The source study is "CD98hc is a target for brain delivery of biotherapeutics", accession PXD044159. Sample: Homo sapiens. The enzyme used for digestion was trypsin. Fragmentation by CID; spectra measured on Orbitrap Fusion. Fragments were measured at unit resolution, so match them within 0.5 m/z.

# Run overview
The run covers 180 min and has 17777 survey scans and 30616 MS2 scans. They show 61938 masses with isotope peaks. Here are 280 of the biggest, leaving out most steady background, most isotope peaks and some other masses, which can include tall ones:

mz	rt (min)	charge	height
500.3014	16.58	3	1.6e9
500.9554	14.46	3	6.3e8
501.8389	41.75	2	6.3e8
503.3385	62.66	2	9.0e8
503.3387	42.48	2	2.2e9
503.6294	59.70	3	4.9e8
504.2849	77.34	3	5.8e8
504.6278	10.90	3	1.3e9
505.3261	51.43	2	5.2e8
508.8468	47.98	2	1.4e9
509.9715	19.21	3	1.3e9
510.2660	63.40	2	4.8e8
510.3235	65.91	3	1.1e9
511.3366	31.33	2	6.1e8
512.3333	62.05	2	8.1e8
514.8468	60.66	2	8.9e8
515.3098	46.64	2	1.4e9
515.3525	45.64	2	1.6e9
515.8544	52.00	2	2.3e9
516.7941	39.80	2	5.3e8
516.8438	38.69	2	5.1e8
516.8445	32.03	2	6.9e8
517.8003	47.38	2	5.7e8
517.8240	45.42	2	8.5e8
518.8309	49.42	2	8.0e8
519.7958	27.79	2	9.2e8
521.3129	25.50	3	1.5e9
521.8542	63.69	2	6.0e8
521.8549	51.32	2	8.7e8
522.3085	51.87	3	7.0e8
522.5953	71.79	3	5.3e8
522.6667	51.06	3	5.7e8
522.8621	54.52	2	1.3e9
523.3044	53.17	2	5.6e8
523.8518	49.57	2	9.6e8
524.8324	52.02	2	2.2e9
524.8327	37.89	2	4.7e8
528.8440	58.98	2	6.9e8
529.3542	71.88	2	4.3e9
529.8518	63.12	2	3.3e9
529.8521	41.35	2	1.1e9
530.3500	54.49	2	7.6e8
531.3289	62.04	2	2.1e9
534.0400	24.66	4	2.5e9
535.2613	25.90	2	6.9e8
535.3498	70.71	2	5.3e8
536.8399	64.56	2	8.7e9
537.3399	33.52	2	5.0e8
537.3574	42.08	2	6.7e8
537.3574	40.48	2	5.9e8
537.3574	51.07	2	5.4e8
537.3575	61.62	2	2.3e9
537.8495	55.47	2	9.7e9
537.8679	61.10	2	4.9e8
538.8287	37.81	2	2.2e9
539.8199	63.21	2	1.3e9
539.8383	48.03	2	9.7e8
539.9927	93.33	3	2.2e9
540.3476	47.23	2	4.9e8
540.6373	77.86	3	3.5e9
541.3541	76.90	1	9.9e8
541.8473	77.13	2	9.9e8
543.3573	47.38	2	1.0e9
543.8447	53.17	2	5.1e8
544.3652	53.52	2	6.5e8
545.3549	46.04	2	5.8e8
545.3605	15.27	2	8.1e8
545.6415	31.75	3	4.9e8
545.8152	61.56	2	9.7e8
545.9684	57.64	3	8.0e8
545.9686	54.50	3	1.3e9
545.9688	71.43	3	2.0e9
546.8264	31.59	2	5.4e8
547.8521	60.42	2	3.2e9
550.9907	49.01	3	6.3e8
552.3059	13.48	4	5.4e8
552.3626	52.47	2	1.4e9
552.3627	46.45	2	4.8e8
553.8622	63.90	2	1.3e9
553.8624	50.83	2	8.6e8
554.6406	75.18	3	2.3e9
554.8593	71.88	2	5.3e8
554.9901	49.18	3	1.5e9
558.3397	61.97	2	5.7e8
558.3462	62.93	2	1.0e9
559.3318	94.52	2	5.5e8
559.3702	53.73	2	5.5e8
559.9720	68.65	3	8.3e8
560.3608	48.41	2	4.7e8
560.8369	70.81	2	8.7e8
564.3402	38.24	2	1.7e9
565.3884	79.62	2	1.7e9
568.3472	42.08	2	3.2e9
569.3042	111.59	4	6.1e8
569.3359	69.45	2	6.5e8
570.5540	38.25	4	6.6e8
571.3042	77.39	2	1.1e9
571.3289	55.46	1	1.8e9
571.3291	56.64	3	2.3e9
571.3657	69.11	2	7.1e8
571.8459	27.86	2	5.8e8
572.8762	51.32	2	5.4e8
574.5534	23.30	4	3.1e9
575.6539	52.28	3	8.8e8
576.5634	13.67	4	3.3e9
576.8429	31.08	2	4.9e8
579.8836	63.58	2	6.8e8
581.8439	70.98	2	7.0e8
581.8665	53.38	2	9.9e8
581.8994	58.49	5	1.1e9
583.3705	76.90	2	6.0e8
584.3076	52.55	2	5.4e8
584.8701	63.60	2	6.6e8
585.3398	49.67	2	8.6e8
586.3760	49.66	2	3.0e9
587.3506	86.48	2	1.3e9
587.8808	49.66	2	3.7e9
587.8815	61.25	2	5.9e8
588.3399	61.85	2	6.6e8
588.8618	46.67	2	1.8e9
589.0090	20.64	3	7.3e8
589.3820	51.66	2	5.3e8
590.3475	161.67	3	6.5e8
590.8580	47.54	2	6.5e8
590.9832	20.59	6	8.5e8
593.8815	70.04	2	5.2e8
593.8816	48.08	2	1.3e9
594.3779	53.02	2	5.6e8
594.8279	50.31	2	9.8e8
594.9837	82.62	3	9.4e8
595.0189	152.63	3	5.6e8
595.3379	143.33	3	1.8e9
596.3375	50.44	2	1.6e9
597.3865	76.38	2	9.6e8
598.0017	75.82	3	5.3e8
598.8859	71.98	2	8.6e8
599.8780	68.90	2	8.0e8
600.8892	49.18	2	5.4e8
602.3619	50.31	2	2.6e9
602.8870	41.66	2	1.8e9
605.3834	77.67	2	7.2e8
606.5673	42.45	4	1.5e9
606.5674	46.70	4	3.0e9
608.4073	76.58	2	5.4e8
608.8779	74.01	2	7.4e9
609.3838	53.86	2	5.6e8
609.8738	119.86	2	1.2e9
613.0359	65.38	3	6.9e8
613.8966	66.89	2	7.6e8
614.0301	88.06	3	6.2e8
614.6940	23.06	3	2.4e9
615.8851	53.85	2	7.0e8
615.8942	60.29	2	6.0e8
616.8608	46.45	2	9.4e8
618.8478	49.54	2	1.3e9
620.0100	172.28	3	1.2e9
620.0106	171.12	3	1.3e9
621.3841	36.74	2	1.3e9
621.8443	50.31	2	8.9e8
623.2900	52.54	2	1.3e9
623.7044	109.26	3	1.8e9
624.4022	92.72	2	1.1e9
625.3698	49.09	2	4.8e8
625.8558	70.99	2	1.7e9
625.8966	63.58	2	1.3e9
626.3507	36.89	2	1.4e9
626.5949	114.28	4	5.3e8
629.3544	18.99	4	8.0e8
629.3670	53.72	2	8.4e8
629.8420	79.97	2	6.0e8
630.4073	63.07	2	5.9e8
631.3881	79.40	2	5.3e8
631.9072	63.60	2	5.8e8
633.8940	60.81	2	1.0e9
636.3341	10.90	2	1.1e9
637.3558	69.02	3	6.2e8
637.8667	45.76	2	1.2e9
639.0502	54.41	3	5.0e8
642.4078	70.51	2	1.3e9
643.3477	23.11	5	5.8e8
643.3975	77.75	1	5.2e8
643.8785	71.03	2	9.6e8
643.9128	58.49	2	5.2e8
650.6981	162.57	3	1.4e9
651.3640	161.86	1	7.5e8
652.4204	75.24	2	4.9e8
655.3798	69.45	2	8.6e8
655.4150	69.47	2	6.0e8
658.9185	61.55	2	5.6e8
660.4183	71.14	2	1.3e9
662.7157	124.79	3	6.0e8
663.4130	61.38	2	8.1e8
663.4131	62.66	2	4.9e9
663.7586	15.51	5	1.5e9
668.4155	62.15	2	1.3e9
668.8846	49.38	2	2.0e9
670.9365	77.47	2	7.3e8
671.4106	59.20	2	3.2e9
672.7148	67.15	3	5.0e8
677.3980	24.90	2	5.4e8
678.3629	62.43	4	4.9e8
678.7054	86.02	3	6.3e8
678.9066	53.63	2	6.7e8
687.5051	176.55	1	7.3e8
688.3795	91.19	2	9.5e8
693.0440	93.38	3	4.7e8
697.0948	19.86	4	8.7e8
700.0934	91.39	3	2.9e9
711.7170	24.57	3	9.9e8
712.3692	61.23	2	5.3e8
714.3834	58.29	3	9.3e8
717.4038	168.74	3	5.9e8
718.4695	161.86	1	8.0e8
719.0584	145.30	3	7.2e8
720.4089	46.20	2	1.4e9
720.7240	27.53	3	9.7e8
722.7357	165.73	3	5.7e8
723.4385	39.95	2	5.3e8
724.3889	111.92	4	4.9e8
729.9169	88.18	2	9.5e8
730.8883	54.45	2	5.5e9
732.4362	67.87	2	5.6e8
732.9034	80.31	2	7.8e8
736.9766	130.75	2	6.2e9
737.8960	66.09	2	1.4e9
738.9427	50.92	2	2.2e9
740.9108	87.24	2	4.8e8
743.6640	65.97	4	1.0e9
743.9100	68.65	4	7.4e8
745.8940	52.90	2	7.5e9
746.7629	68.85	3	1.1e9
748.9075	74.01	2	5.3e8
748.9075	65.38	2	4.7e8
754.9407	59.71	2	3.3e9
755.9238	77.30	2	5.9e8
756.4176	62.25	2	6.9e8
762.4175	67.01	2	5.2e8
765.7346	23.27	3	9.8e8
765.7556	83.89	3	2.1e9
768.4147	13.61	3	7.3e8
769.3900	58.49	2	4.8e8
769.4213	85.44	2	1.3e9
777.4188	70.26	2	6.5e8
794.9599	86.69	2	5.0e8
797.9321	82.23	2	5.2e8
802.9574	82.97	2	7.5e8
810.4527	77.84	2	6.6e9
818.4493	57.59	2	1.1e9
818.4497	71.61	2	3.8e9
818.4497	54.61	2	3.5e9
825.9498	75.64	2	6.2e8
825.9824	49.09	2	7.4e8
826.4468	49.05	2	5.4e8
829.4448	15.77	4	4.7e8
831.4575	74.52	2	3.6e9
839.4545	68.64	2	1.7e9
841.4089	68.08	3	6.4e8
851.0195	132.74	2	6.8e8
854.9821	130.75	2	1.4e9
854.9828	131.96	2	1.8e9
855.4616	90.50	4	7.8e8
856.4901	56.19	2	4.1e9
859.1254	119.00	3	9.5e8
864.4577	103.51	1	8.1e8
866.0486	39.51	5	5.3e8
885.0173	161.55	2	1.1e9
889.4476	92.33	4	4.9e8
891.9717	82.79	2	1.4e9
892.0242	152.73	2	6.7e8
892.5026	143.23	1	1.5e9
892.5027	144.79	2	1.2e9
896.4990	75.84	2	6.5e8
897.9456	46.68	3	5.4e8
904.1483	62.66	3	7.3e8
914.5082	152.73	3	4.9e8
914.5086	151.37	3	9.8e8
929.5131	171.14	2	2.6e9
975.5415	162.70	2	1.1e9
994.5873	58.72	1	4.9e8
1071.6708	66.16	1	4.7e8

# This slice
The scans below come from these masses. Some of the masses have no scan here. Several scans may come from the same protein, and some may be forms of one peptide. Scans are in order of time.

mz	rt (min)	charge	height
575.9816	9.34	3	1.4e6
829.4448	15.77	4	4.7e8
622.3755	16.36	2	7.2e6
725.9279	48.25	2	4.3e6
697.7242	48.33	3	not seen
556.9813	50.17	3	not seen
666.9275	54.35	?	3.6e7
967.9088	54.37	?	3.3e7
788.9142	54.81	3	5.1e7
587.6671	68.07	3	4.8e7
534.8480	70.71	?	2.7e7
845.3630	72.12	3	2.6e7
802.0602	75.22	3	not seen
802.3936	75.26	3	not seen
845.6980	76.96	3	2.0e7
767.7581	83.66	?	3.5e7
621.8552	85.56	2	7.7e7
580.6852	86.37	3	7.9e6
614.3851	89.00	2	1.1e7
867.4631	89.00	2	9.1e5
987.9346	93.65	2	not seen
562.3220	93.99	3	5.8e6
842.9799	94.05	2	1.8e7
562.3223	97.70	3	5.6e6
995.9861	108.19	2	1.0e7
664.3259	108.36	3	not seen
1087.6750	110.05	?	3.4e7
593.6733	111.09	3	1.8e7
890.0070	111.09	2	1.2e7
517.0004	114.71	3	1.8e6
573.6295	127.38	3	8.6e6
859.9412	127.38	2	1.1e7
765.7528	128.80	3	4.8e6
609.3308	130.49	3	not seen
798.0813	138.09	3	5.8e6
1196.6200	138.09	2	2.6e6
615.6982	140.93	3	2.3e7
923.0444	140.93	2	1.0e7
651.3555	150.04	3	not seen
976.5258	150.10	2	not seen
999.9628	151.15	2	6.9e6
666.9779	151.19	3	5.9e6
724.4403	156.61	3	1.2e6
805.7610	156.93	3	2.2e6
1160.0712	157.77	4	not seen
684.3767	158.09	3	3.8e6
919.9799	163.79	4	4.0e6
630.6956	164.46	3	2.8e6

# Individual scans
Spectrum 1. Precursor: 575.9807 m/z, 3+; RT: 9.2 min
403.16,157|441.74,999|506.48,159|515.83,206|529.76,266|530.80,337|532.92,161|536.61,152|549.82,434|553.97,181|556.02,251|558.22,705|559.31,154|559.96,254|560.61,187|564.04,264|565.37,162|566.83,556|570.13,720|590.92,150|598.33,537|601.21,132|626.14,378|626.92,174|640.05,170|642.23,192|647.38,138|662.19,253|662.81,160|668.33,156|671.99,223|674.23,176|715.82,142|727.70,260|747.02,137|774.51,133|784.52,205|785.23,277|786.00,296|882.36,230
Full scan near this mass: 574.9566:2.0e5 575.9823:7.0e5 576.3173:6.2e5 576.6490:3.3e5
Labelled peaks: 403.16 -> y3, 668.33 -> y5, 565.37 -> y10²⁺, 642.23 -> y12²⁺, 529.76 -> b9²⁺, 598.33 -> b10²⁺, 570.13 -> p-H2O³⁺
Top candidate: (tmt)-GRPGPVAGHHQMPR, high, 90%
Protein: Protein transport protein Sec31A (SEC31A, O94979)

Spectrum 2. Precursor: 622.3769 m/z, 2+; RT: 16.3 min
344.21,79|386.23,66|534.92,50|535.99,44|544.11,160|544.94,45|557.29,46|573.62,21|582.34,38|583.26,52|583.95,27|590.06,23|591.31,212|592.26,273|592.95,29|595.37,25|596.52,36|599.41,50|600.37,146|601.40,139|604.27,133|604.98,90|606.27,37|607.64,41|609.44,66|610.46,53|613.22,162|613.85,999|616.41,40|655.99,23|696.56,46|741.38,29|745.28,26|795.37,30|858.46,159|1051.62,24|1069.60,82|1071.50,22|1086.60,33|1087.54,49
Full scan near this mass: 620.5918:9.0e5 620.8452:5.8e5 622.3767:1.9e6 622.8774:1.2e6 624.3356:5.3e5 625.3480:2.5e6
Labelled peaks: 745.28 -> y8, 858.46 -> y9, 386.23 -> b1, 741.38 -> b5, 1069.60 -> b9, 595.37 -> b4-H2O, 795.37 -> b6-NH3, 1051.62 -> b9-H2O
Top candidate: (tmt)-RLGGQAVGTR, very high, 99%
Protein: Laminin subunit alpha-5 (LAMA5, O15230)

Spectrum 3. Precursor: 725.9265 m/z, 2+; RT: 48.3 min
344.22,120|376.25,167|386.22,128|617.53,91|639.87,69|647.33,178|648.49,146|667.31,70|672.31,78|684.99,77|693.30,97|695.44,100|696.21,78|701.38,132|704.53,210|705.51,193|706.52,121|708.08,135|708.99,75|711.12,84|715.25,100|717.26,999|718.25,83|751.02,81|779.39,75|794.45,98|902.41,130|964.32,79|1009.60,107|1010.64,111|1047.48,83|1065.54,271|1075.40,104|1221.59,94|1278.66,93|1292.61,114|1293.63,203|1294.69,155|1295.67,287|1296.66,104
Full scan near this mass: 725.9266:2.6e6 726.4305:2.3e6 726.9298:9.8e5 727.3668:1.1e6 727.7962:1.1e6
Labelled peaks: 376.25 -> y1, 902.41 -> y5, 1065.54 -> y6, 386.22 -> b1, 1075.40 -> b6, 1047.48 -> y6-H2O, 695.44 -> b3-NH3, 717.26 -> p-H2O²⁺
Top candidate: (tmt)-RYYYSIK(tmt), moderate, 80%
Protein: Laminin subunit alpha-5 (LAMA5, O15230) (or a close relative), if the peptide is right

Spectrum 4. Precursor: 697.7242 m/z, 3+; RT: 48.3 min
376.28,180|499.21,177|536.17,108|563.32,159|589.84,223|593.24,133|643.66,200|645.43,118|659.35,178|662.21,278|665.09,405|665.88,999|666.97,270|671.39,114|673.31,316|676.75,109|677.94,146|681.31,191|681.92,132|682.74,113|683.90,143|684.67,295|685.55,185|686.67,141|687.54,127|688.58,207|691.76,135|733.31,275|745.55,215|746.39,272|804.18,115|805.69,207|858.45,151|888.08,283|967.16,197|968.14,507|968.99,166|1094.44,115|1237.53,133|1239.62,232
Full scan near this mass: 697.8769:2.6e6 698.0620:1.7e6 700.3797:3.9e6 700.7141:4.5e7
Labelled peaks: 376.28 -> y1, 536.17 -> y2, 746.39 -> y4, 1094.44 -> y7, 888.08 -> y11²⁺, 499.21 -> b5²⁺, 593.24 -> b7²⁺, 673.31 -> b8²⁺, 858.45 -> b11²⁺, 691.76 -> p-H2O³⁺
Top candidate: (tmt)-SPK(tmt)PESTC(cam)PLC(cam)K(tmt), very high, 99%
Protein: Protein piccolo (PCLO, Q9Y6V0)

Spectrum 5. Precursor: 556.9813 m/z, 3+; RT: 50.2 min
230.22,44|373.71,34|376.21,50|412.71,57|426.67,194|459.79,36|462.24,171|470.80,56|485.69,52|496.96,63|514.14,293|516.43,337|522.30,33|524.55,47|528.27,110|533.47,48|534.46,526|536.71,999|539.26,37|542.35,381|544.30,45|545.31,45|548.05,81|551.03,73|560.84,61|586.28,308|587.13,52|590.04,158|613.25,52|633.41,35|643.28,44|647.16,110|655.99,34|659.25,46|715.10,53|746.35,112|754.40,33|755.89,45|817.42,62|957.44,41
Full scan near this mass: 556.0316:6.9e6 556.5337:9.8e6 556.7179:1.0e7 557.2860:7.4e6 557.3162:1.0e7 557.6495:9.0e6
Labelled peaks: 376.21 -> y1, 586.28 -> y3, 746.35 -> y4, 373.71 -> y4²⁺, 817.42 -> y5, 426.67 -> b6²⁺, 462.24 -> b7²⁺, 542.35 -> b8²⁺, 647.16 -> b10²⁺, 587.13 -> y3 iso1
Top candidate: (tmt)-MVTPGHAC(cam)PIK(tmt), very high, 99%
Protein: Fructose-bisphosphate aldolase C (ALDOC, P09972)

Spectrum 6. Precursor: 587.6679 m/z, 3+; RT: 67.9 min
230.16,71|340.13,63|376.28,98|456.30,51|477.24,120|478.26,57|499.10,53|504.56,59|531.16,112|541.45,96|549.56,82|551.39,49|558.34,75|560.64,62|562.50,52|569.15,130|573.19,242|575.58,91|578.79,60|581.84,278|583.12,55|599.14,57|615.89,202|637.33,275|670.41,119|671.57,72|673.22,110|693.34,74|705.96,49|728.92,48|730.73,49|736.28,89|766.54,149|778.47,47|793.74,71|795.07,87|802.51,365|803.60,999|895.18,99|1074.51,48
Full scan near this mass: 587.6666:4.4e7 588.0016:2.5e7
Labelled peaks: 376.28 -> y1, 477.24 -> y2, 637.33 -> y3, 736.28 -> y4, 1074.51 -> y7, 615.89 -> y8²⁺, 673.22 -> y9²⁺, 531.16 -> b2, 693.34 -> b9²⁺, 581.84 -> p-H2O³⁺
Top candidate: (tmt)-WDRPQIVC(cam)TK(tmt), very high, 99%
Protein: Neurocan core protein (NCAN, O14594)

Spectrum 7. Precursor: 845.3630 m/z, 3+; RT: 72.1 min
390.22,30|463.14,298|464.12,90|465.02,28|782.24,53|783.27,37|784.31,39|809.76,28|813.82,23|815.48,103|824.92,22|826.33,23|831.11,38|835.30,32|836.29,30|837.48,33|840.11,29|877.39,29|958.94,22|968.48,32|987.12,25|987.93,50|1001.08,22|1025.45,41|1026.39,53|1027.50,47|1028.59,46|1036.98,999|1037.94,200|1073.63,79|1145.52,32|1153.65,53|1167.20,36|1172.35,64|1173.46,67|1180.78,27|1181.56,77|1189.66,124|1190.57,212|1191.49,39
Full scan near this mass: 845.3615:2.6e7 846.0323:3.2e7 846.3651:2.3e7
Labelled peaks: 463.14 -> y4, 835.30 -> y7, 987.12 -> y16²⁺, 390.22 -> b1, 782.24 -> b5, 968.48 -> b6, 1025.45 -> b7, 1172.35 -> b8, 464.12 -> y4 iso1
Top candidate: (tmt)-C(cam)ATGYWGFPNC(cam)RPC(cam)DC(cam)GAR, very high, 99%
Protein: Laminin subunit alpha-5 (LAMA5, O15230)

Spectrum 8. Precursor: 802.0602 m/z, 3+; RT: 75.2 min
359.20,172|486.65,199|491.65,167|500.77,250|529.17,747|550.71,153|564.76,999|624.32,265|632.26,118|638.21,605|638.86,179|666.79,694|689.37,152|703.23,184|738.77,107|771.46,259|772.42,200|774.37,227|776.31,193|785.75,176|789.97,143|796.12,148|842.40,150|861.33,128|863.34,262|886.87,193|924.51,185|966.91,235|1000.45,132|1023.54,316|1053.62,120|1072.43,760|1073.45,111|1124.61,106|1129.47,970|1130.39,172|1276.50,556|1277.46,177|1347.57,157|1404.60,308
Labelled peaks: 359.20 -> y3, 632.26 -> y5, 703.23 -> y6, 774.37 -> y7, 861.33 -> y8, 1072.43 -> y10, 1129.47 -> y11, 1276.50 -> y12, 638.86 -> y12²⁺, 1347.57 -> y13, 1404.60 -> y14, 771.46 -> y15²⁺, 689.37 -> b4, 776.31 -> b5, 863.34 -> b6, 1000.45 -> b7, 500.77 -> b7²⁺, 529.17 -> b8²⁺, 564.76 -> b9²⁺, 638.21 -> b10²⁺, 666.79 -> b11²⁺, 886.87 -> b16²⁺, 966.91 -> b17²⁺, 1023.54 -> b18²⁺, 842.40 -> b15-H2O²⁺, 796.12 -> p-H2O³⁺, 1073.45 -> y10 iso1, 1130.39 -> y11 iso1, 1277.46 -> y12 iso1
Top candidate: (tmt)-VSC(cam)ISSHGAFGPNSAAC(cam)LPSR, very high, 99%
Protein: Laminin subunit alpha-5 (LAMA5, O15230)

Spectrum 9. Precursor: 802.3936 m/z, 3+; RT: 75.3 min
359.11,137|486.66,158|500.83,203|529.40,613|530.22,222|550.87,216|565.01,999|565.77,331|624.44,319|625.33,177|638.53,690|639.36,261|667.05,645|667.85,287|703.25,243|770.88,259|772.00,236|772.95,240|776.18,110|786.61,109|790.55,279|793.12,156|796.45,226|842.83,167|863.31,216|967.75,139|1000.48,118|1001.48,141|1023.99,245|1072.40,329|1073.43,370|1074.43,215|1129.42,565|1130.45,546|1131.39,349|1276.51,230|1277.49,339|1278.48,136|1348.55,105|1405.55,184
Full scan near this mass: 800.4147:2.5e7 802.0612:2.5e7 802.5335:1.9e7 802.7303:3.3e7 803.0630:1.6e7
Compared with scan 8, the neutral mass is about 1.00 Da heavier. The peaks in common include scan 8's b7, b7²⁺, b8²⁺, b10²⁺, b11²⁺, b18²⁺, y3 and y6.
Labelled peaks: 359.11 -> y3, 703.25 -> y6, 1073.43 -> y10, 1277.49 -> y12, 1348.55 -> y13, 1405.55 -> y14, 863.31 -> b6, 1000.48 -> b7, 500.83 -> b7²⁺, 529.40 -> b8²⁺, 638.53 -> b10²⁺, 667.05 -> b11²⁺, 772.95 -> b13²⁺, 967.75 -> b17²⁺, 1023.99 -> b18²⁺, 1072.40 -> b19²⁺, 842.83 -> b15-H2O²⁺, 796.45 -> p-H2O³⁺, 1074.43 -> y10 iso1, 1278.48 -> y12 iso1
Top candidate: (tmt)-VSC(cam)ISSHGAFGPN(deam)SAAC(cam)LPSR, high, 90%
Protein: Laminin subunit alpha-5 (LAMA5, O15230)

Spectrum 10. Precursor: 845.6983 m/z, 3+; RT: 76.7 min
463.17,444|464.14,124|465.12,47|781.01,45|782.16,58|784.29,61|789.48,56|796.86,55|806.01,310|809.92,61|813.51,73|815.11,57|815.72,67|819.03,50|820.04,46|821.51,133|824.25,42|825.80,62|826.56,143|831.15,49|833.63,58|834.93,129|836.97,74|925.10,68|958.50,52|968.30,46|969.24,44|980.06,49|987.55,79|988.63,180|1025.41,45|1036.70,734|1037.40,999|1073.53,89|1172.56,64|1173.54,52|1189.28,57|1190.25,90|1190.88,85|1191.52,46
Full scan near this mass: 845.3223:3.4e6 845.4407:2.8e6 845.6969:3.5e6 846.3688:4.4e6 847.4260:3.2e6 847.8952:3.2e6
Labelled peaks: 463.17 -> y4, 834.93 -> y7, 958.50 -> y15²⁺, 1037.40 -> y17²⁺, 782.16 -> b5, 968.30 -> b6, 1025.41 -> b7, 1172.56 -> b8, 1036.70 -> b15²⁺, 464.14 -> y4 iso1, 1173.54 -> b8 iso1
Top candidate: (tmt)-C(cam)ATGYWGFPNC(cam)RPC(cam)DC(cam)GAR via the M+1 peak, high, 90%
Protein: Laminin subunit alpha-5 (LAMA5, O15230)

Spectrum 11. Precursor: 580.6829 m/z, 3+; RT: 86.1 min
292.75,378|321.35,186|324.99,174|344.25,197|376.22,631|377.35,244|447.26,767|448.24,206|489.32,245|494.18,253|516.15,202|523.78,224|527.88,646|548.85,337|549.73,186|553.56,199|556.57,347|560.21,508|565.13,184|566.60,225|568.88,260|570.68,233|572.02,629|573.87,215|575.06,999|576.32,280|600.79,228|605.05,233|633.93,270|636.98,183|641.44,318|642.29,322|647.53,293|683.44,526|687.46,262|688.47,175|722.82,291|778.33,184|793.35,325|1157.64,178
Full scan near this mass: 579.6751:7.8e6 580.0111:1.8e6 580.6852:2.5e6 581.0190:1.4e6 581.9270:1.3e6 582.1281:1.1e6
Labelled peaks: 376.22 -> y1, 447.26 -> y2, 641.44 -> y4, 321.35 -> y4²⁺, 494.18 -> b8²⁺, 647.53 -> b11²⁺, 633.93 -> y11-H2O²⁺, 292.75 -> y3²⁺ or b4²⁺, 575.06 -> p-H2O³⁺, 448.24 -> y2 iso1
Top candidate: (tmt)-LLAGTEATLGHAK(tmt), high, 95%
Protein: Laminin subunit alpha-5 (LAMA5, O15230)

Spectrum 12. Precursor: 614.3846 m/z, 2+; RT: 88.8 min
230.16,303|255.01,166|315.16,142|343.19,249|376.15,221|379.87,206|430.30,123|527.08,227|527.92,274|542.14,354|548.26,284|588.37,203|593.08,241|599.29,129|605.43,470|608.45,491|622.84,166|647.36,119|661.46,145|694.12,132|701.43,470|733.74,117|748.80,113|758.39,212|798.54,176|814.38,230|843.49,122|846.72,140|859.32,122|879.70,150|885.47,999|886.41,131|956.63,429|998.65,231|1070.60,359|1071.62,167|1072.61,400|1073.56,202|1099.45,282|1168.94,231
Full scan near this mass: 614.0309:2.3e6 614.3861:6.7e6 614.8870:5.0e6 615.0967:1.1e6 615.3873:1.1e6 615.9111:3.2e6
Labelled peaks: 527.08 -> y5, 798.54 -> y8, 885.47 -> y9, 430.30 -> b2, 588.37 -> b4, 701.43 -> b5, 814.38 -> b6, 956.63 -> b8, 315.16 -> a1, 343.19 -> y3 or b1, 605.43 -> p-H2O²⁺, 886.41 -> y9 iso1
Top candidate: (tmt)-LSSAIIAAPR, very high, 99%
Protein: Neurocan core protein (NCAN, O14594)

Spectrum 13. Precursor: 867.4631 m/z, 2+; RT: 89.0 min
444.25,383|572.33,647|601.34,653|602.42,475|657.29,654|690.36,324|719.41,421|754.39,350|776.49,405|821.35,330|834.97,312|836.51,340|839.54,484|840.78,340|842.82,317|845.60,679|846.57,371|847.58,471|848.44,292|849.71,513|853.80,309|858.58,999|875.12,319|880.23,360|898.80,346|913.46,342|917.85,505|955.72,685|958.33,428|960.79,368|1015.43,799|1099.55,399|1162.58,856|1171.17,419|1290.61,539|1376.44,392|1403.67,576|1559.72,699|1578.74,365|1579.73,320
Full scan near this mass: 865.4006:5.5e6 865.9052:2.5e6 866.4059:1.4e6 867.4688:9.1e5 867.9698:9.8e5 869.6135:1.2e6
Labelled peaks: 690.36 -> y6, 821.35 -> y7, 958.33 -> y8, 1015.43 -> y9, 1162.58 -> y10, 1290.61 -> y11, 1403.67 -> y12, 444.25 -> b2, 572.33 -> b3, 719.41 -> b4, 776.49 -> b5, 913.46 -> b6, 1559.72 -> b12, 858.58 -> p-H2O²⁺
Top candidate: (tmt)-TLQFGHMSVTVER, very high, 99%
Protein: Laminin subunit alpha-5 (LAMA5, O15230)

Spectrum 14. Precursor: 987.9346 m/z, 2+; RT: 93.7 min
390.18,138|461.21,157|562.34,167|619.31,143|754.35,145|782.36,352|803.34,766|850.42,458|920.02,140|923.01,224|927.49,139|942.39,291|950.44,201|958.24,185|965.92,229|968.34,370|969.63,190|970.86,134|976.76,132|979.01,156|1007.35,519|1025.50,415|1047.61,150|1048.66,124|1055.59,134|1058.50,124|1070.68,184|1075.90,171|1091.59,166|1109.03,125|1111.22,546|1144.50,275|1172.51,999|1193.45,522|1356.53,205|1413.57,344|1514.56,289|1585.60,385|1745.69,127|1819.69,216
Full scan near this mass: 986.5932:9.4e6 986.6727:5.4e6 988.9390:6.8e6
Against scan 7, this peptide measures about 559.21 Da lighter. Shared peaks include scan 7's b1, b5, b6, b7 and b8.
Labelled peaks: 803.34 -> y6, 1007.35 -> y8, 1193.45 -> y9, 1356.53 -> y10, 1413.57 -> y11, 1514.56 -> y12, 1585.60 -> y13, 390.18 -> b1, 461.21 -> b2, 562.34 -> b3, 619.31 -> b4, 782.36 -> b5, 968.34 -> b6, 1025.50 -> b7, 1172.51 -> b8, 850.42 -> b12²⁺, 754.35 -> a5, 1144.50 -> a8, 950.44 -> b6-H2O or y7, 979.01 -> p-H2O²⁺
Top candidate: (tmt)-C(cam)ATGYWGFPNC(cam)RPC(cam), very high, 99%
Protein: Laminin subunit alpha-5 (LAMA5, O15230)

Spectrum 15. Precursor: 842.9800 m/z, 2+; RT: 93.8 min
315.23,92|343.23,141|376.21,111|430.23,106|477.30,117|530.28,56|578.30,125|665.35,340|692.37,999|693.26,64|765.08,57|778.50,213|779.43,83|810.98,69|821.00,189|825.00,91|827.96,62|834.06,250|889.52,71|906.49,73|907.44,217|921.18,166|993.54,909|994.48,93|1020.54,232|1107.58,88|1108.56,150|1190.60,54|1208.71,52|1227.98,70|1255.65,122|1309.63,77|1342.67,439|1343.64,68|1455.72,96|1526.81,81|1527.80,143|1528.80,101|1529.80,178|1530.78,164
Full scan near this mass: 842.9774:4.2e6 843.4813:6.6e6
Labelled peaks: 376.21 -> y1, 477.30 -> y2, 578.30 -> y3, 665.35 -> y4, 778.50 -> y5, 906.49 -> y6, 993.54 -> y7, 1108.56 -> y8, 1255.65 -> y9, 1342.67 -> y10, 343.23 -> b1, 430.23 -> b2, 692.37 -> b4, 779.43 -> b5, 907.44 -> b6, 1020.54 -> b7, 1107.58 -> b8, 1208.71 -> b9, 1309.63 -> b10, 1190.60 -> b9-H2O, 315.23 -> a1, 834.06 -> p-H2O²⁺, 693.26 -> b4 iso1, 994.48 -> y7 iso1, 1343.64 -> y10 iso1
Top candidate: (tmt)-ISFDSQISTTK(tmt), very high, 99%
Protein: Laminin subunit alpha-5 (LAMA5, O15230)

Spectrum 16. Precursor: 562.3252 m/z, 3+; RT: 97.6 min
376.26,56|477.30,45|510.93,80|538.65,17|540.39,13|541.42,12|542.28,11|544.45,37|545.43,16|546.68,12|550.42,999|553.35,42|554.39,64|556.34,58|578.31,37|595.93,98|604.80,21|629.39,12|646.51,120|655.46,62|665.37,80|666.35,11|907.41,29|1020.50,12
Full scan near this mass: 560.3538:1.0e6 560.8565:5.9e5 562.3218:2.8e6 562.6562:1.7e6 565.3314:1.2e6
The same neutral mass as scan 15, in a different charge state, but 4 min later. The peaks in common include scan 15's b6, b7, y1, y2, y3 and y4.
Labelled peaks: 376.26 -> y1, 477.30 -> y2, 578.31 -> y3, 665.37 -> y4, 907.41 -> b6, 1020.50 -> b7, 510.93 -> b7²⁺, 554.39 -> b8²⁺, 604.80 -> b9²⁺, 655.46 -> b10²⁺, 595.93 -> b9-H2O²⁺, 646.51 -> b10-H2O²⁺, 556.34 -> p-H2O³⁺, 666.35 -> y4 iso1
Top candidate: (tmt)-ISFDSQISTTK(tmt), very high, 99%
Protein: Laminin subunit alpha-5 (LAMA5, O15230)

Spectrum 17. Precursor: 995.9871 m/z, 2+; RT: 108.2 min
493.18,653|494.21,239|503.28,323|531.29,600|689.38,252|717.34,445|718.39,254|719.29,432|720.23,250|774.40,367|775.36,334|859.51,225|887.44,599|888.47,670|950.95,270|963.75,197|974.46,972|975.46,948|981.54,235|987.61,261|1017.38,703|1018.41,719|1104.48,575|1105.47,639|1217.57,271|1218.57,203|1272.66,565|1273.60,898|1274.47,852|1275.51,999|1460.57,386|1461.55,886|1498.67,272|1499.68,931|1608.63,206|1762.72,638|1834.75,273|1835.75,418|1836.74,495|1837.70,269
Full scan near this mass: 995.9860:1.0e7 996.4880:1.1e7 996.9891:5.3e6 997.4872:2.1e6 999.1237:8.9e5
Labelled peaks: 493.18 -> y4, 719.29 -> y6, 1017.38 -> y9, 1104.48 -> y10, 1217.57 -> y11, 1460.57 -> y13, 531.29 -> b3, 717.34 -> b4, 774.40 -> b5, 887.44 -> b6, 974.46 -> b7, 1272.66 -> b10, 1498.67 -> b12, 503.28 -> a3, 689.38 -> a4, 859.51 -> a6, 494.21 -> y4 iso1, 718.39 -> b4 iso1, 720.23 -> y6 iso1, 1218.57 -> y11 iso1
Top candidate: (tmt)-PGFWGLSPSNPEGC(cam)TR, high, 90%
Protein: Laminin subunit alpha-5 (LAMA5, O15230)

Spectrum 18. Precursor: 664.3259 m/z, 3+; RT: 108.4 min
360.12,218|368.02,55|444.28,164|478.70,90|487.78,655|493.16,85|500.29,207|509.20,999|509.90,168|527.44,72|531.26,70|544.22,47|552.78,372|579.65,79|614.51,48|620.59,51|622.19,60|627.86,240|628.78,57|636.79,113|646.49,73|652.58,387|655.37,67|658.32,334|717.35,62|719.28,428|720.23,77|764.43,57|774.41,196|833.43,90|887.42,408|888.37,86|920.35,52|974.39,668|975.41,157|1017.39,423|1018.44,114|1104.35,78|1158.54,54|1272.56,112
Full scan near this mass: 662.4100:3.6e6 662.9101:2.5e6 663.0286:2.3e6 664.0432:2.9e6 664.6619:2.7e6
The same neutral mass as scan 17, in a different charge state and at about the same time. Recurring here: that scan's b5, b6, b7, b10, y4, y6, y9 and y10.
Labelled peaks: 493.16 -> y4, 622.19 -> y5, 719.28 -> y6, 360.12 -> y6²⁺, 920.35 -> y8, 1017.39 -> y9, 509.20 -> y9²⁺, 1104.35 -> y10, 552.78 -> y10²⁺, 531.26 -> b3, 717.35 -> b4, 774.41 -> b5, 887.42 -> b6, 444.28 -> b6²⁺, 974.39 -> b7, 487.78 -> b7²⁺, 1158.54 -> b9, 579.65 -> b9²⁺, 1272.56 -> b10, 636.79 -> b10²⁺, 500.29 -> y9-H2O²⁺, 527.44 -> b8-H2O²⁺, 627.86 -> b10-H2O²⁺, 658.32 -> p-H2O³⁺, 720.23 -> y6 iso1, 888.37 -> b6 iso1, 975.41 -> b7 iso1, 1018.44 -> y9 iso1
Top candidate: (tmt)-PGFWGLSPSNPEGC(cam)TR, very high, 99%
Protein: Laminin subunit alpha-5 (LAMA5, O15230)

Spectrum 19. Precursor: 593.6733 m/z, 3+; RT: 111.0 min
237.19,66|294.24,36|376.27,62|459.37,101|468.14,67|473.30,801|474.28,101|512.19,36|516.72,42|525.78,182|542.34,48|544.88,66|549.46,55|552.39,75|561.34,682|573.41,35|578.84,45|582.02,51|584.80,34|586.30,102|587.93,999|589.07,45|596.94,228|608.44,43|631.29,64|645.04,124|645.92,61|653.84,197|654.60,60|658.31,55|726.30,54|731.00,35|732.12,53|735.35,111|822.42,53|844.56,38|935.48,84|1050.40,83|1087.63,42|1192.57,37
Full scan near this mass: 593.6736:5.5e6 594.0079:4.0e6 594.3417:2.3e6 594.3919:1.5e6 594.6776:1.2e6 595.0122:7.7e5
Labelled peaks: 376.27 -> y1, 473.30 -> y2, 237.19 -> y2²⁺, 294.24 -> y3²⁺, 658.31 -> y4, 844.56 -> y6, 732.12 -> y12²⁺, 735.35 -> b5, 822.42 -> b6, 935.48 -> b7, 468.14 -> b7²⁺, 1050.40 -> b8, 525.78 -> b8²⁺, 561.34 -> b9²⁺, 1192.57 -> b10, 596.94 -> b10²⁺, 653.84 -> b11²⁺, 516.72 -> b8-H2O²⁺, 552.39 -> b9-H2O²⁺, 645.04 -> b11-H2O²⁺, 459.37 -> b7-H2O²⁺ or a3, 474.28 -> y2 iso1
Top candidate: (tmt)-SLGTFSLDAANPK(tmt), very high, 99%
Protein: Laminin subunit alpha-5 (LAMA5, O15230)

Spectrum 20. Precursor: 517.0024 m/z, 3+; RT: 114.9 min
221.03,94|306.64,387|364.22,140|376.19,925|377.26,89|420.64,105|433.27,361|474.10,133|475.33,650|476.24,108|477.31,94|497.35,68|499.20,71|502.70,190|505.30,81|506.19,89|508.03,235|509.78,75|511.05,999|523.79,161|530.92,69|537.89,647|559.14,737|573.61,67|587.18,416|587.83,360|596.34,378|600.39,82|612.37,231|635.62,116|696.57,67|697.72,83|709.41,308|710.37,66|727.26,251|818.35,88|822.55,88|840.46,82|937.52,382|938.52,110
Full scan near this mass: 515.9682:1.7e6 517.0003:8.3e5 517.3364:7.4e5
Labelled peaks: 376.19 -> y1, 475.33 -> y2, 612.37 -> y3, 306.64 -> y3²⁺, 727.26 -> y4, 364.22 -> y4²⁺, 840.46 -> y5, 420.64 -> y5²⁺, 497.35 -> b3, 596.34 -> b4, 709.41 -> b5, 822.55 -> b6, 937.52 -> b7, 537.89 -> b8²⁺, 587.18 -> b9²⁺, 511.05 -> p-H2O³⁺, 377.26 -> y1 iso1, 476.24 -> y2 iso1, 938.52 -> b7 iso1
Top candidate: (tmt)-GPLVILDHVK(tmt), very high, 99%
Protein: V-type proton ATPase subunit B, brain isoform (ATP6V1B2, P21281)

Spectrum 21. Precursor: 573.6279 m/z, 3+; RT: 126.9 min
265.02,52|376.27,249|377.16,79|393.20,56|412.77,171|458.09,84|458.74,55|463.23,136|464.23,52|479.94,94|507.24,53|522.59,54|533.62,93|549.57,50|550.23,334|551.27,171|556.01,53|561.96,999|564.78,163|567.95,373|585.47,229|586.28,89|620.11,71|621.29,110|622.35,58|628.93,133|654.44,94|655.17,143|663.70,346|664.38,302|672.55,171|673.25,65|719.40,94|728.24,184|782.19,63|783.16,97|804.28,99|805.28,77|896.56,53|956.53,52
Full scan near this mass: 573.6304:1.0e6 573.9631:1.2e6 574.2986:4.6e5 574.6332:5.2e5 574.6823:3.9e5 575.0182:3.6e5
Labelled peaks: 376.27 -> y1, 463.23 -> y2, 550.23 -> y3, 621.29 -> y4, 458.09 -> y6²⁺, 663.70 -> y9²⁺, 728.24 -> y10²⁺, 265.02 -> b2, 393.20 -> b3, 804.28 -> b6, 585.47 -> b9²⁺, 628.93 -> b10²⁺, 672.55 -> b11²⁺, 377.16 -> y1 iso1, 464.23 -> y2 iso1, 622.35 -> y4 iso1
Top candidate: TYQPWQFFASSK(tmt), very high, 99%
Protein: Laminin subunit alpha-5 (LAMA5, O15230)

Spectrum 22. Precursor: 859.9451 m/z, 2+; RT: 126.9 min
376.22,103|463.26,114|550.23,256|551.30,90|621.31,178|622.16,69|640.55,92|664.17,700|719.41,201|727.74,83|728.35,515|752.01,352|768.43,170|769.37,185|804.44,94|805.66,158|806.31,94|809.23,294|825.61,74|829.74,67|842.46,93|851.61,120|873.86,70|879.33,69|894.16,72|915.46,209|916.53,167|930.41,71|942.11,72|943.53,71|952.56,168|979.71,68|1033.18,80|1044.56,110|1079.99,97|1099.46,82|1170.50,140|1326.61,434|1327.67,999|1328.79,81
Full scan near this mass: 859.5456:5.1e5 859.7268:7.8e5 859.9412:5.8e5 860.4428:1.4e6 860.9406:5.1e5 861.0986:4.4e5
Same neutral mass as scan 21, in a different charge state and at about the same time. Recurring here: that scan's b6, y1, y2, y3, y4, y9²⁺ and y10²⁺.
Labelled peaks: 376.22 -> y1, 463.26 -> y2, 550.23 -> y3, 621.31 -> y4, 768.43 -> y5, 915.46 -> y6, 1326.61 -> y9, 664.17 -> y9²⁺, 728.35 -> y10²⁺, 804.44 -> b6, 551.30 -> y3 iso1, 622.16 -> y4 iso1
Top candidate: TYQPWQFFASSK(tmt), very high, 99%
Protein: Laminin subunit alpha-5 (LAMA5, O15230)

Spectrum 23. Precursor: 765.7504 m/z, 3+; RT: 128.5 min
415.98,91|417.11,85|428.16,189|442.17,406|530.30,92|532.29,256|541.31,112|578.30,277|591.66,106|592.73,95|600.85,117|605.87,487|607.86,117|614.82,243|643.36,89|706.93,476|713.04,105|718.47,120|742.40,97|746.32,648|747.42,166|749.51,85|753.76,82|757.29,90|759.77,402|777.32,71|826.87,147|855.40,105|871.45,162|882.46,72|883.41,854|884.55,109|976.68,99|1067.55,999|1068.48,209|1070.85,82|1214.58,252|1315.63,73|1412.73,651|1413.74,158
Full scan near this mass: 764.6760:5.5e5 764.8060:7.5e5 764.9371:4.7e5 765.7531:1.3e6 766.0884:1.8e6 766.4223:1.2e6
Labelled peaks: 530.30 -> y5, 643.36 -> y6, 742.40 -> y7, 871.45 -> y8, 1067.55 -> y10, 1214.58 -> y11, 607.86 -> y11²⁺, 1315.63 -> y12, 1412.73 -> y13, 706.93 -> y13²⁺, 578.30 -> b3, 746.32 -> b5, 442.17 -> b6²⁺, 614.82 -> b9²⁺, 713.04 -> b11²⁺, 777.32 -> b12²⁺, 826.87 -> b13²⁺, 605.87 -> b9-H2O²⁺, 855.40 -> a6, 541.31 -> b8²⁺ or y15³⁺, 883.41 -> b6 or b14²⁺, 759.77 -> p-H2O³⁺, 747.42 -> b5 iso1, 1068.48 -> y10 iso1, 1413.74 -> y13 iso1
Top candidate: (tmt)-GYQPAHPTFPVEVLINAGR, very high, 99%
Protein: Laminin subunit alpha-5 (LAMA5, O15230)

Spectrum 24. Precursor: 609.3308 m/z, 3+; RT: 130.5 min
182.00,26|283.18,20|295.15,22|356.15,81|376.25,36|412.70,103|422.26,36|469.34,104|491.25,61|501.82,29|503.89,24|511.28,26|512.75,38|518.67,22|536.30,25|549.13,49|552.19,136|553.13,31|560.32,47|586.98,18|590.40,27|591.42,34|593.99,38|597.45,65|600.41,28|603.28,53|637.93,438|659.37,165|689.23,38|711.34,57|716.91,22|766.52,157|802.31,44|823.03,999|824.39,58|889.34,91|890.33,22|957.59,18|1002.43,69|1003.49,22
Labelled peaks: 182.00 -> y1, 295.15 -> y2, 552.19 -> y4, 689.23 -> y5, 802.31 -> y6, 889.34 -> y7, 1002.43 -> y8, 501.82 -> y8²⁺, 711.34 -> b5, 356.15 -> b5²⁺, 824.39 -> b6, 412.70 -> b6²⁺, 469.34 -> b7²⁺, 512.75 -> b8²⁺, 637.93 -> b10²⁺, 766.52 -> b12²⁺, 823.03 -> b13²⁺, 503.89 -> b8-H2O²⁺, 560.32 -> b9-H2O²⁺, 553.13 -> y4 iso1, 890.33 -> y7 iso1, 1003.49 -> y8 iso1
Top candidate: (tmt)-APQQGLLSLHPC(cam)LY, very high, 99%
Protein: Laminin subunit alpha-5 (LAMA5, O15230)

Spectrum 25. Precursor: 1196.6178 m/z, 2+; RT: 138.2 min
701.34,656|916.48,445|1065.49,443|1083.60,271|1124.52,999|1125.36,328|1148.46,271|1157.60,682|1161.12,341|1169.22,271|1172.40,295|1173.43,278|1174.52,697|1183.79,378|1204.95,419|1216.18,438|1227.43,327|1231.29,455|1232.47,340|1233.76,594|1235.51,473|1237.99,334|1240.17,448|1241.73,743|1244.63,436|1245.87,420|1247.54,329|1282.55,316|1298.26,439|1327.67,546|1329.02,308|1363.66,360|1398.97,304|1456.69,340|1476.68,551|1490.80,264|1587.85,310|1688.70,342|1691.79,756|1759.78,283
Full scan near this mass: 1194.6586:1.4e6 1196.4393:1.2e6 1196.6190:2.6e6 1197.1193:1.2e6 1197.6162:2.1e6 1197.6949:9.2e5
Labelled peaks: 701.34 -> y6, 916.48 -> y9, 1157.60 -> y12, 1327.67 -> y14, 1456.69 -> y15, 1587.85 -> y16, 1688.70 -> y17, 1759.78 -> y18, 1065.49 -> b8, 1235.51 -> b10, 1363.66 -> b12, 1476.68 -> b13, 1691.79 -> b16, 1083.60 -> y11-NH3
Top candidate: (tmt)-FGQAATMEGIGAIGGTPPAFNR, high, 90%
Protein: Non-POU domain-containing octamer-binding protein (NONO, Q15233)

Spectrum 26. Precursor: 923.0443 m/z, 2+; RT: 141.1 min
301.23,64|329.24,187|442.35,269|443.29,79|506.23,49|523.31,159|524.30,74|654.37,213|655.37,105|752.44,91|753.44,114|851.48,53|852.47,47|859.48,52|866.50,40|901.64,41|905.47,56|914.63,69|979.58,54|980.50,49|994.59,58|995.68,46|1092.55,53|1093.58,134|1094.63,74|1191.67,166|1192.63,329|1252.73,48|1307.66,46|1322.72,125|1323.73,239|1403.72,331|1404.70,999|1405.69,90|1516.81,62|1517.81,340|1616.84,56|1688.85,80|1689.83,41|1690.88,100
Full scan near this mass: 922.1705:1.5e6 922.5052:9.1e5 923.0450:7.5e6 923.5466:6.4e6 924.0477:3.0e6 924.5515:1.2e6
Labelled peaks: 523.31 -> y5, 752.44 -> y8, 851.48 -> y9, 979.58 -> y10, 1092.55 -> y11, 1191.67 -> y12, 1403.72 -> y14, 442.35 -> b2, 654.37 -> b4, 753.44 -> b5, 866.50 -> b6, 994.59 -> b7, 1093.58 -> b8, 1322.72 -> b11, 506.23 -> y5-NH3, 301.23 -> a1, 329.24 -> b1 or y3, 443.29 -> b2 iso1, 524.30 -> y5 iso1, 655.37 -> b4 iso1, 995.68 -> b7 iso1, 1094.63 -> b8 iso1
Top candidate: (tmt)-VLPDVLQVSAAPPGPR, very high, 99%
Protein: Immunoglobulin superfamily member 8 (IGSF8, Q969P0)

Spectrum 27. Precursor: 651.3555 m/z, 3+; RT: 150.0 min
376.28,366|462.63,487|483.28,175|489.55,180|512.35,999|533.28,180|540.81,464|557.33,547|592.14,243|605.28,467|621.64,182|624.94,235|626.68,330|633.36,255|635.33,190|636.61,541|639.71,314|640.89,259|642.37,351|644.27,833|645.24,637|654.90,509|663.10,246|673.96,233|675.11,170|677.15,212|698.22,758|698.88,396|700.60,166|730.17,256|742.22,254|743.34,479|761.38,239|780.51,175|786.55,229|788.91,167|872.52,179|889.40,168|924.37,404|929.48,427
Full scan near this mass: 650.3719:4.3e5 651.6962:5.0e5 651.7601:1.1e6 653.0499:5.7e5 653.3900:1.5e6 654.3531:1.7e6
Labelled peaks: 557.33 -> y5, 644.27 -> y6, 743.34 -> y7, 872.52 -> y8, 929.48 -> y9, 533.28 -> b3, 761.38 -> b5, 924.37 -> b6, 540.81 -> b8²⁺, 605.28 -> b9²⁺, 654.90 -> b10²⁺, 698.22 -> b11²⁺, 889.40 -> b15²⁺
Top candidate: (tmt)-GFVPMYVGEVSPTALR, very high, 99%
Protein: Solute carrier family 2, facilitated glucose transporter member 1 (SLC2A1, P11166)

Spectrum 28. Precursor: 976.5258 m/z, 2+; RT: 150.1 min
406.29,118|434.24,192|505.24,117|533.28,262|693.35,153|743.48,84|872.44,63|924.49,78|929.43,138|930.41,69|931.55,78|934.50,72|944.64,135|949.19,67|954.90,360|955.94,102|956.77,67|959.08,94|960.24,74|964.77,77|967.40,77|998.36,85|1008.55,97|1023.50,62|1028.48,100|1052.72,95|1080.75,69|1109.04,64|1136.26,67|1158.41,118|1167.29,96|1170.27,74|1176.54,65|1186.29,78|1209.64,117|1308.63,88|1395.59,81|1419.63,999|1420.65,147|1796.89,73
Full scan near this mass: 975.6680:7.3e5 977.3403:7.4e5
The same neutral mass as scan 27, in a different charge state and at about the same time. The peaks in common include scan 27's b3, b6, y7, y8 and y9.
Labelled peaks: 743.48 -> y7, 872.44 -> y8, 929.43 -> y9, 1028.48 -> y10, 1419.63 -> y13, 434.24 -> b2, 533.28 -> b3, 924.49 -> b6, 1023.50 -> b7, 1209.64 -> b9, 1308.63 -> b10, 1395.59 -> b11, 406.29 -> a2, 505.24 -> a3, 967.40 -> p-H2O²⁺, 930.41 -> y9 iso1, 1420.65 -> y13 iso1
Top candidate: (tmt)-GFVPMYVGEVSPTALR, very high, 99%
Protein: Solute carrier family 2, facilitated glucose transporter member 1 (SLC2A1, P11166)

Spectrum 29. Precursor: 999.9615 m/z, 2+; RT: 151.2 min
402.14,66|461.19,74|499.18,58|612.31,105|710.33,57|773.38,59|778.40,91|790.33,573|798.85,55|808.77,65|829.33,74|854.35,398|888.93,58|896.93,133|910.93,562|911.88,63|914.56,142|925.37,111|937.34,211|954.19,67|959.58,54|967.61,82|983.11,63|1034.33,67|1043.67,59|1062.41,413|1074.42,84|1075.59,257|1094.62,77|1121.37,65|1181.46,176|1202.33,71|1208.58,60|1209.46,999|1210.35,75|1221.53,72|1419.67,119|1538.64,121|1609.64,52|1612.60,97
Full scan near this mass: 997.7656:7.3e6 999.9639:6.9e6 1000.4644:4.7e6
Labelled peaks: 790.33 -> y6, 937.34 -> y7, 1074.42 -> y8, 1221.53 -> y9, 1538.64 -> y12, 1609.64 -> y13, 461.19 -> b2, 778.40 -> b5, 925.37 -> b6, 1062.41 -> b7, 1209.46 -> b8, 1419.67 -> b10, 710.33 -> b10²⁺, 854.35 -> b12²⁺, 910.93 -> b13²⁺, 402.14 -> y3-H2O, 773.38 -> y6-NH3, 1181.46 -> a8, 1210.35 -> b8 iso1
Top candidate: (tmt)-C(cam)APGYFHFPLC(cam)QLC(cam), very high, 99%
Protein: Laminin subunit alpha-5 (LAMA5, O15230)

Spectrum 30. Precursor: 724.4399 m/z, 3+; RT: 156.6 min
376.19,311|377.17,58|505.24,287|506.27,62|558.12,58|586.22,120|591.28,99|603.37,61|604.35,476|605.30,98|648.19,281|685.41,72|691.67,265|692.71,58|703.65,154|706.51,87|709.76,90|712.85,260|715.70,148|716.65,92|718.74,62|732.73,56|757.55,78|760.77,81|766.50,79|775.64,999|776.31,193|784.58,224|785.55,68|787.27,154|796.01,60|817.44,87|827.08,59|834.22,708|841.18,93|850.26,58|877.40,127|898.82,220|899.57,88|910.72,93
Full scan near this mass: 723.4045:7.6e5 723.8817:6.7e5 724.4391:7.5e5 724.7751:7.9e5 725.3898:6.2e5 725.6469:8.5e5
Labelled peaks: 376.19 -> y1, 505.24 -> y2, 604.35 -> y3, 877.40 -> y6, 591.28 -> b9²⁺, 691.67 -> b11²⁺, 784.58 -> b13²⁺, 834.22 -> b14²⁺, 775.64 -> b13-H2O²⁺, 377.17 -> y1 iso1, 506.27 -> y2 iso1, 605.30 -> y3 iso1
Top candidate: (tmt)-VSLQQSPLVLSSVVEK(tmt), high, 90%
Protein: Protein piccolo (PCLO, Q9Y6V0)

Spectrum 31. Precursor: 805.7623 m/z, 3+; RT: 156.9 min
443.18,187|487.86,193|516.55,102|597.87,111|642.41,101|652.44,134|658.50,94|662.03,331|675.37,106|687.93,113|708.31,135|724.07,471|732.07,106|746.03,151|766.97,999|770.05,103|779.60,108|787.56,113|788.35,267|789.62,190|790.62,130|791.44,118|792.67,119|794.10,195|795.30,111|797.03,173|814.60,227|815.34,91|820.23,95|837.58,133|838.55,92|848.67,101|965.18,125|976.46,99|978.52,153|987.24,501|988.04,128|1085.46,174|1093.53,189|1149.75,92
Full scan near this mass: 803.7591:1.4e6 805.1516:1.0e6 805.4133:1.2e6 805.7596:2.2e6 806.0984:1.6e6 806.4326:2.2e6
Labelled peaks: 443.18 -> y4, 788.35 -> y7, 1093.53 -> y10, 976.46 -> y17²⁺, 487.86 -> b6²⁺, 597.87 -> b8²⁺, 662.03 -> b9²⁺, 746.03 -> b11²⁺, 814.60 -> b12²⁺, 987.24 -> b15²⁺, 724.07 -> b17³⁺, 1149.75 -> b18²⁺, 766.97 -> b18³⁺, 837.58 -> b5 or y15-H2O²⁺
Top candidate: (tmt)-YAFLLHGYQPAHPTFPVEV, very high, 99%
Protein: Laminin subunit alpha-5 (LAMA5, O15230)

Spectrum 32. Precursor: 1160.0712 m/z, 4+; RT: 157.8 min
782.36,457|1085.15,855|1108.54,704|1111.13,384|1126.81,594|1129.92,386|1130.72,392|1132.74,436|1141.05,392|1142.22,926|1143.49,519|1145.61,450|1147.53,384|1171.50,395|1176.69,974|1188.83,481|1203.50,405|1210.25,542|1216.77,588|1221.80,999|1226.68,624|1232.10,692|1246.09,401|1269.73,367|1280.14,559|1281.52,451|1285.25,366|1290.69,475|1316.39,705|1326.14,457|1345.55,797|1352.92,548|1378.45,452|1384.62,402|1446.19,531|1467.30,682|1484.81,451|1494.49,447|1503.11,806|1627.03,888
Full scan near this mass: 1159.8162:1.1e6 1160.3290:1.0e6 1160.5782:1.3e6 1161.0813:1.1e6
Labelled peaks: -
Top candidate: unassigned

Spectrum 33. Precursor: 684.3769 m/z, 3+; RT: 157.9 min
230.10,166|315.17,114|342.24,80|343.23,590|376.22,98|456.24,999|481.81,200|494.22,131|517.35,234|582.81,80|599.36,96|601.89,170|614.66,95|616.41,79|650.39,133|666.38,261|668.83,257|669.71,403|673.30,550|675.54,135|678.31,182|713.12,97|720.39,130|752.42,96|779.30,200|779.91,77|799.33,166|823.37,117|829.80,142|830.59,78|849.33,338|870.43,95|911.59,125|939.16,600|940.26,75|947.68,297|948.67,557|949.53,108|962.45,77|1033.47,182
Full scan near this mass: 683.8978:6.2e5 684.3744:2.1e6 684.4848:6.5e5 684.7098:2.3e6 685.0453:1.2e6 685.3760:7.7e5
Labelled peaks: 616.41 -> y5, 601.89 -> y11²⁺, 666.38 -> y12²⁺, 779.30 -> y14²⁺, 829.80 -> y15²⁺, 494.22 -> b2, 720.39 -> b4, 849.33 -> b5, 962.45 -> b6, 1033.47 -> b7, 517.35 -> b7²⁺, 582.81 -> b8²⁺, 668.83 -> b10²⁺, 939.16 -> b15²⁺, 599.36 -> y5-NH3, 799.33 -> y7-NH3, 870.43 -> y8-NH3, 481.81 -> b6²⁺ or y13-H2O³⁺, 678.31 -> p-H2O³⁺
Top candidate: (tmt)-YTPEEIAMATVTALRR, very high, 99%
Protein: Fructose-bisphosphate aldolase C (ALDOC, P09972)

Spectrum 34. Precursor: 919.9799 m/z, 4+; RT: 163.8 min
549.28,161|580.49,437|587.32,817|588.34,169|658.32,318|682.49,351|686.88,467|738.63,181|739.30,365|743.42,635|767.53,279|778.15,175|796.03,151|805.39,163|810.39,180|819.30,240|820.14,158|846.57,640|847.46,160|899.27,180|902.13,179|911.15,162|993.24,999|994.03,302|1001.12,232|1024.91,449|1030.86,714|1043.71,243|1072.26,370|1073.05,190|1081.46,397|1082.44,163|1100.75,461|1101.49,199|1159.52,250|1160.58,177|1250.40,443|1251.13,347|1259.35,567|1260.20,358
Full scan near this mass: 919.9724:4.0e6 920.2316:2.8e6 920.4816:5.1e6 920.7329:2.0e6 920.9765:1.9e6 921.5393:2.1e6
Labelled peaks: 587.32 -> y3, 658.32 -> y4, 1159.52 -> y9, 580.49 -> y9²⁺, 993.24 -> y17²⁺, 1072.26 -> y19²⁺, 767.53 -> b14²⁺, 846.57 -> b16²⁺, 1259.35 -> b24²⁺, 805.39 -> y5 or b6, 1043.71 -> y18²⁺ or b20-H2O²⁺, 1100.75 -> y20²⁺ or y32³⁺, 588.34 -> y3 iso1, 1160.58 -> y9 iso1
Top candidate: (tmt)-FGQAATMEGIGAIGGTPPAFN(deam)RAAPGAEFAPNK(tmt) via the M+1 peak, high, 90%
Protein: Non-POU domain-containing octamer-binding protein (NONO, Q15233)

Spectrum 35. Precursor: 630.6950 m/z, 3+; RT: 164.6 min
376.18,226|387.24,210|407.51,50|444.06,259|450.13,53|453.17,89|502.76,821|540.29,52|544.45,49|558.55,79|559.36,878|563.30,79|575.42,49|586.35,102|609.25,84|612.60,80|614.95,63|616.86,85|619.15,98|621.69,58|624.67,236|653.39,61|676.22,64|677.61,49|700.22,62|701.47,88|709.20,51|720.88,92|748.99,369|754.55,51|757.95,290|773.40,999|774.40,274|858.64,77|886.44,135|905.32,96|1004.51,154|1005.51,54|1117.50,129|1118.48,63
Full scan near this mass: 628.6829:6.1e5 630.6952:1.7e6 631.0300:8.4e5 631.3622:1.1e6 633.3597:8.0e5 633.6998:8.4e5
Labelled peaks: 450.13 -> y3, 563.30 -> y4, 676.22 -> y5, 773.40 -> y6, 387.24 -> y6²⁺, 886.44 -> y7, 444.06 -> y7²⁺, 905.32 -> b6, 1004.51 -> b7, 502.76 -> b7²⁺, 1117.50 -> b8, 559.36 -> b8²⁺, 720.88 -> b11²⁺, 858.64 -> b13²⁺, 701.47 -> y12-H2O²⁺, 757.95 -> y13-H2O²⁺, 453.17 -> b2-H2O or b6²⁺, 624.67 -> p-H2O³⁺, 774.40 -> y6 iso1, 1005.51 -> b7 iso1, 1118.48 -> b8 iso1
Top candidate: (tmt)-QLADTM(ox)VLPIIQFR, very high, 98%
Protein: DCC-interacting protein 13-beta (APPL2, Q8NEU8)

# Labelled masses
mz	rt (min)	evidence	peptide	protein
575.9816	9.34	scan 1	(tmt)-GRPGPVAGHHQMPR	SEC31A
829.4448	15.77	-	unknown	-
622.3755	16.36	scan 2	(tmt)-RLGGQAVGTR	LAMA5
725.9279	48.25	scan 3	(tmt)-RYYYSIK(tmt) (uncertain)	LAMA5 (or a close relative), if the peptide is right
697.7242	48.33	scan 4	(tmt)-SPK(tmt)PESTC(cam)PLC(cam)K(tmt)	PCLO
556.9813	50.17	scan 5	(tmt)-MVTPGHAC(cam)PIK(tmt)	ALDOC
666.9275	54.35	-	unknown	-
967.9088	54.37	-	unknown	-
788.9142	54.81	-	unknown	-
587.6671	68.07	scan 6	(tmt)-WDRPQIVC(cam)TK(tmt)	NCAN
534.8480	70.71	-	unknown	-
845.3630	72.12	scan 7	(tmt)-C(cam)ATGYWGFPNC(cam)RPC(cam)DC(cam)GAR	LAMA5
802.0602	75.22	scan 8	(tmt)-VSC(cam)ISSHGAFGPNSAAC(cam)LPSR	LAMA5
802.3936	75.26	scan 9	(tmt)-VSC(cam)ISSHGAFGPN(deam)SAAC(cam)LPSR	LAMA5
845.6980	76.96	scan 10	(tmt)-C(cam)ATGYWGFPNC(cam)RPC(cam)DC(cam)GAR via the M+1 peak	LAMA5
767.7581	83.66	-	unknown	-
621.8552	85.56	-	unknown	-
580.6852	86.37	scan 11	(tmt)-LLAGTEATLGHAK(tmt)	LAMA5
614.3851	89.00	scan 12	(tmt)-LSSAIIAAPR	NCAN
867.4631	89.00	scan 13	(tmt)-TLQFGHMSVTVER	LAMA5
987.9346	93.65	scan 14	(tmt)-C(cam)ATGYWGFPNC(cam)RPC(cam)	LAMA5
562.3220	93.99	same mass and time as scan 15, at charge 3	(tmt)-ISFDSQISTTK(tmt)	LAMA5
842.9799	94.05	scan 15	(tmt)-ISFDSQISTTK(tmt)	LAMA5
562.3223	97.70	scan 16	(tmt)-ISFDSQISTTK(tmt)	LAMA5
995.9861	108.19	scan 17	(tmt)-PGFWGLSPSNPEGC(cam)TR	LAMA5
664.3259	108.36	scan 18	(tmt)-PGFWGLSPSNPEGC(cam)TR	LAMA5
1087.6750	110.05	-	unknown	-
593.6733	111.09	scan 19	(tmt)-SLGTFSLDAANPK(tmt)	LAMA5
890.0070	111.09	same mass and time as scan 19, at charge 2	(tmt)-SLGTFSLDAANPK(tmt)	LAMA5
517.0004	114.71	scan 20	(tmt)-GPLVILDHVK(tmt)	ATP6V1B2
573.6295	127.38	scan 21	TYQPWQFFASSK(tmt)	LAMA5
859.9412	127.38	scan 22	TYQPWQFFASSK(tmt)	LAMA5
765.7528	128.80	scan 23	(tmt)-GYQPAHPTFPVEVLINAGR	LAMA5
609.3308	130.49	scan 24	(tmt)-APQQGLLSLHPC(cam)LY	LAMA5
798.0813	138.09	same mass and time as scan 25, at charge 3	(tmt)-FGQAATMEGIGAIGGTPPAFNR	NONO
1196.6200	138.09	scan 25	(tmt)-FGQAATMEGIGAIGGTPPAFNR	NONO
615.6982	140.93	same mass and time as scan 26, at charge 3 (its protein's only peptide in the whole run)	(tmt)-VLPDVLQVSAAPPGPR	IGSF8 (rests on one peptide)
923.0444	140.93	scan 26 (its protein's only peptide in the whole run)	(tmt)-VLPDVLQVSAAPPGPR	IGSF8 (rests on one peptide)
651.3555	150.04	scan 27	(tmt)-GFVPMYVGEVSPTALR	SLC2A1
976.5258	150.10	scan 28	(tmt)-GFVPMYVGEVSPTALR	SLC2A1
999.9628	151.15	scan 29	(tmt)-C(cam)APGYFHFPLC(cam)QLC(cam)	LAMA5
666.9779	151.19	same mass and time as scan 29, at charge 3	(tmt)-C(cam)APGYFHFPLC(cam)QLC(cam)	LAMA5
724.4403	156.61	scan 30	(tmt)-VSLQQSPLVLSSVVEK(tmt)	PCLO
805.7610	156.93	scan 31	(tmt)-YAFLLHGYQPAHPTFPVEV	LAMA5
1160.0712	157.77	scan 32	unknown	-
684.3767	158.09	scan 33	(tmt)-YTPEEIAMATVTALRR	ALDOC
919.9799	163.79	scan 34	(tmt)-FGQAATMEGIGAIGGTPPAFN(deam)RAAPGAEFAPNK(tmt) via the M+1 peak	NONO
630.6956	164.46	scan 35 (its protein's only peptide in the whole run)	(tmt)-QLADTM(ox)VLPIIQFR	APPL2 (rests on one peptide)

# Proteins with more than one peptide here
- Scans 2, 7, 8, 9, 10, 11, 13, 14, 15, 16, 17, 18, 19, 21, 22, 23, 24, 29 and 31: 14 peptides of Laminin subunit alpha-5 (LAMA5, O15230). These scans cover residues 181-192, 574-587, 760-775, 1134-1147, 1204-1224, 1299-1323, 1471-1489, 1611-1623, 2249-2258, 2264-2276, 2836-2848 and 2954-2964 of its 3695 residues. Scan 3 may belong here too.
- Scans 4 and 30: 2 peptides of Protein piccolo (PCLO, Q9Y6V0). These scans cover residues 1052-1063 and 4631-4646 of its 5142 residues.
- Scans 5 and 33: 2 peptides of Fructose-bisphosphate aldolase C (ALDOC, P09972). These scans cover residues 233-259 of its 364 residues.
- Scans 6 and 12: 2 peptides of Neurocan core protein (NCAN, O14594). These scans cover residues 184-193 and 1264-1273 of its 1321 residues.
- Scans 25 and 34: 2 peptides of Non-POU domain-containing octamer-binding protein (NONO, Q15233). These scans cover residues 435-467 of its 471 residues.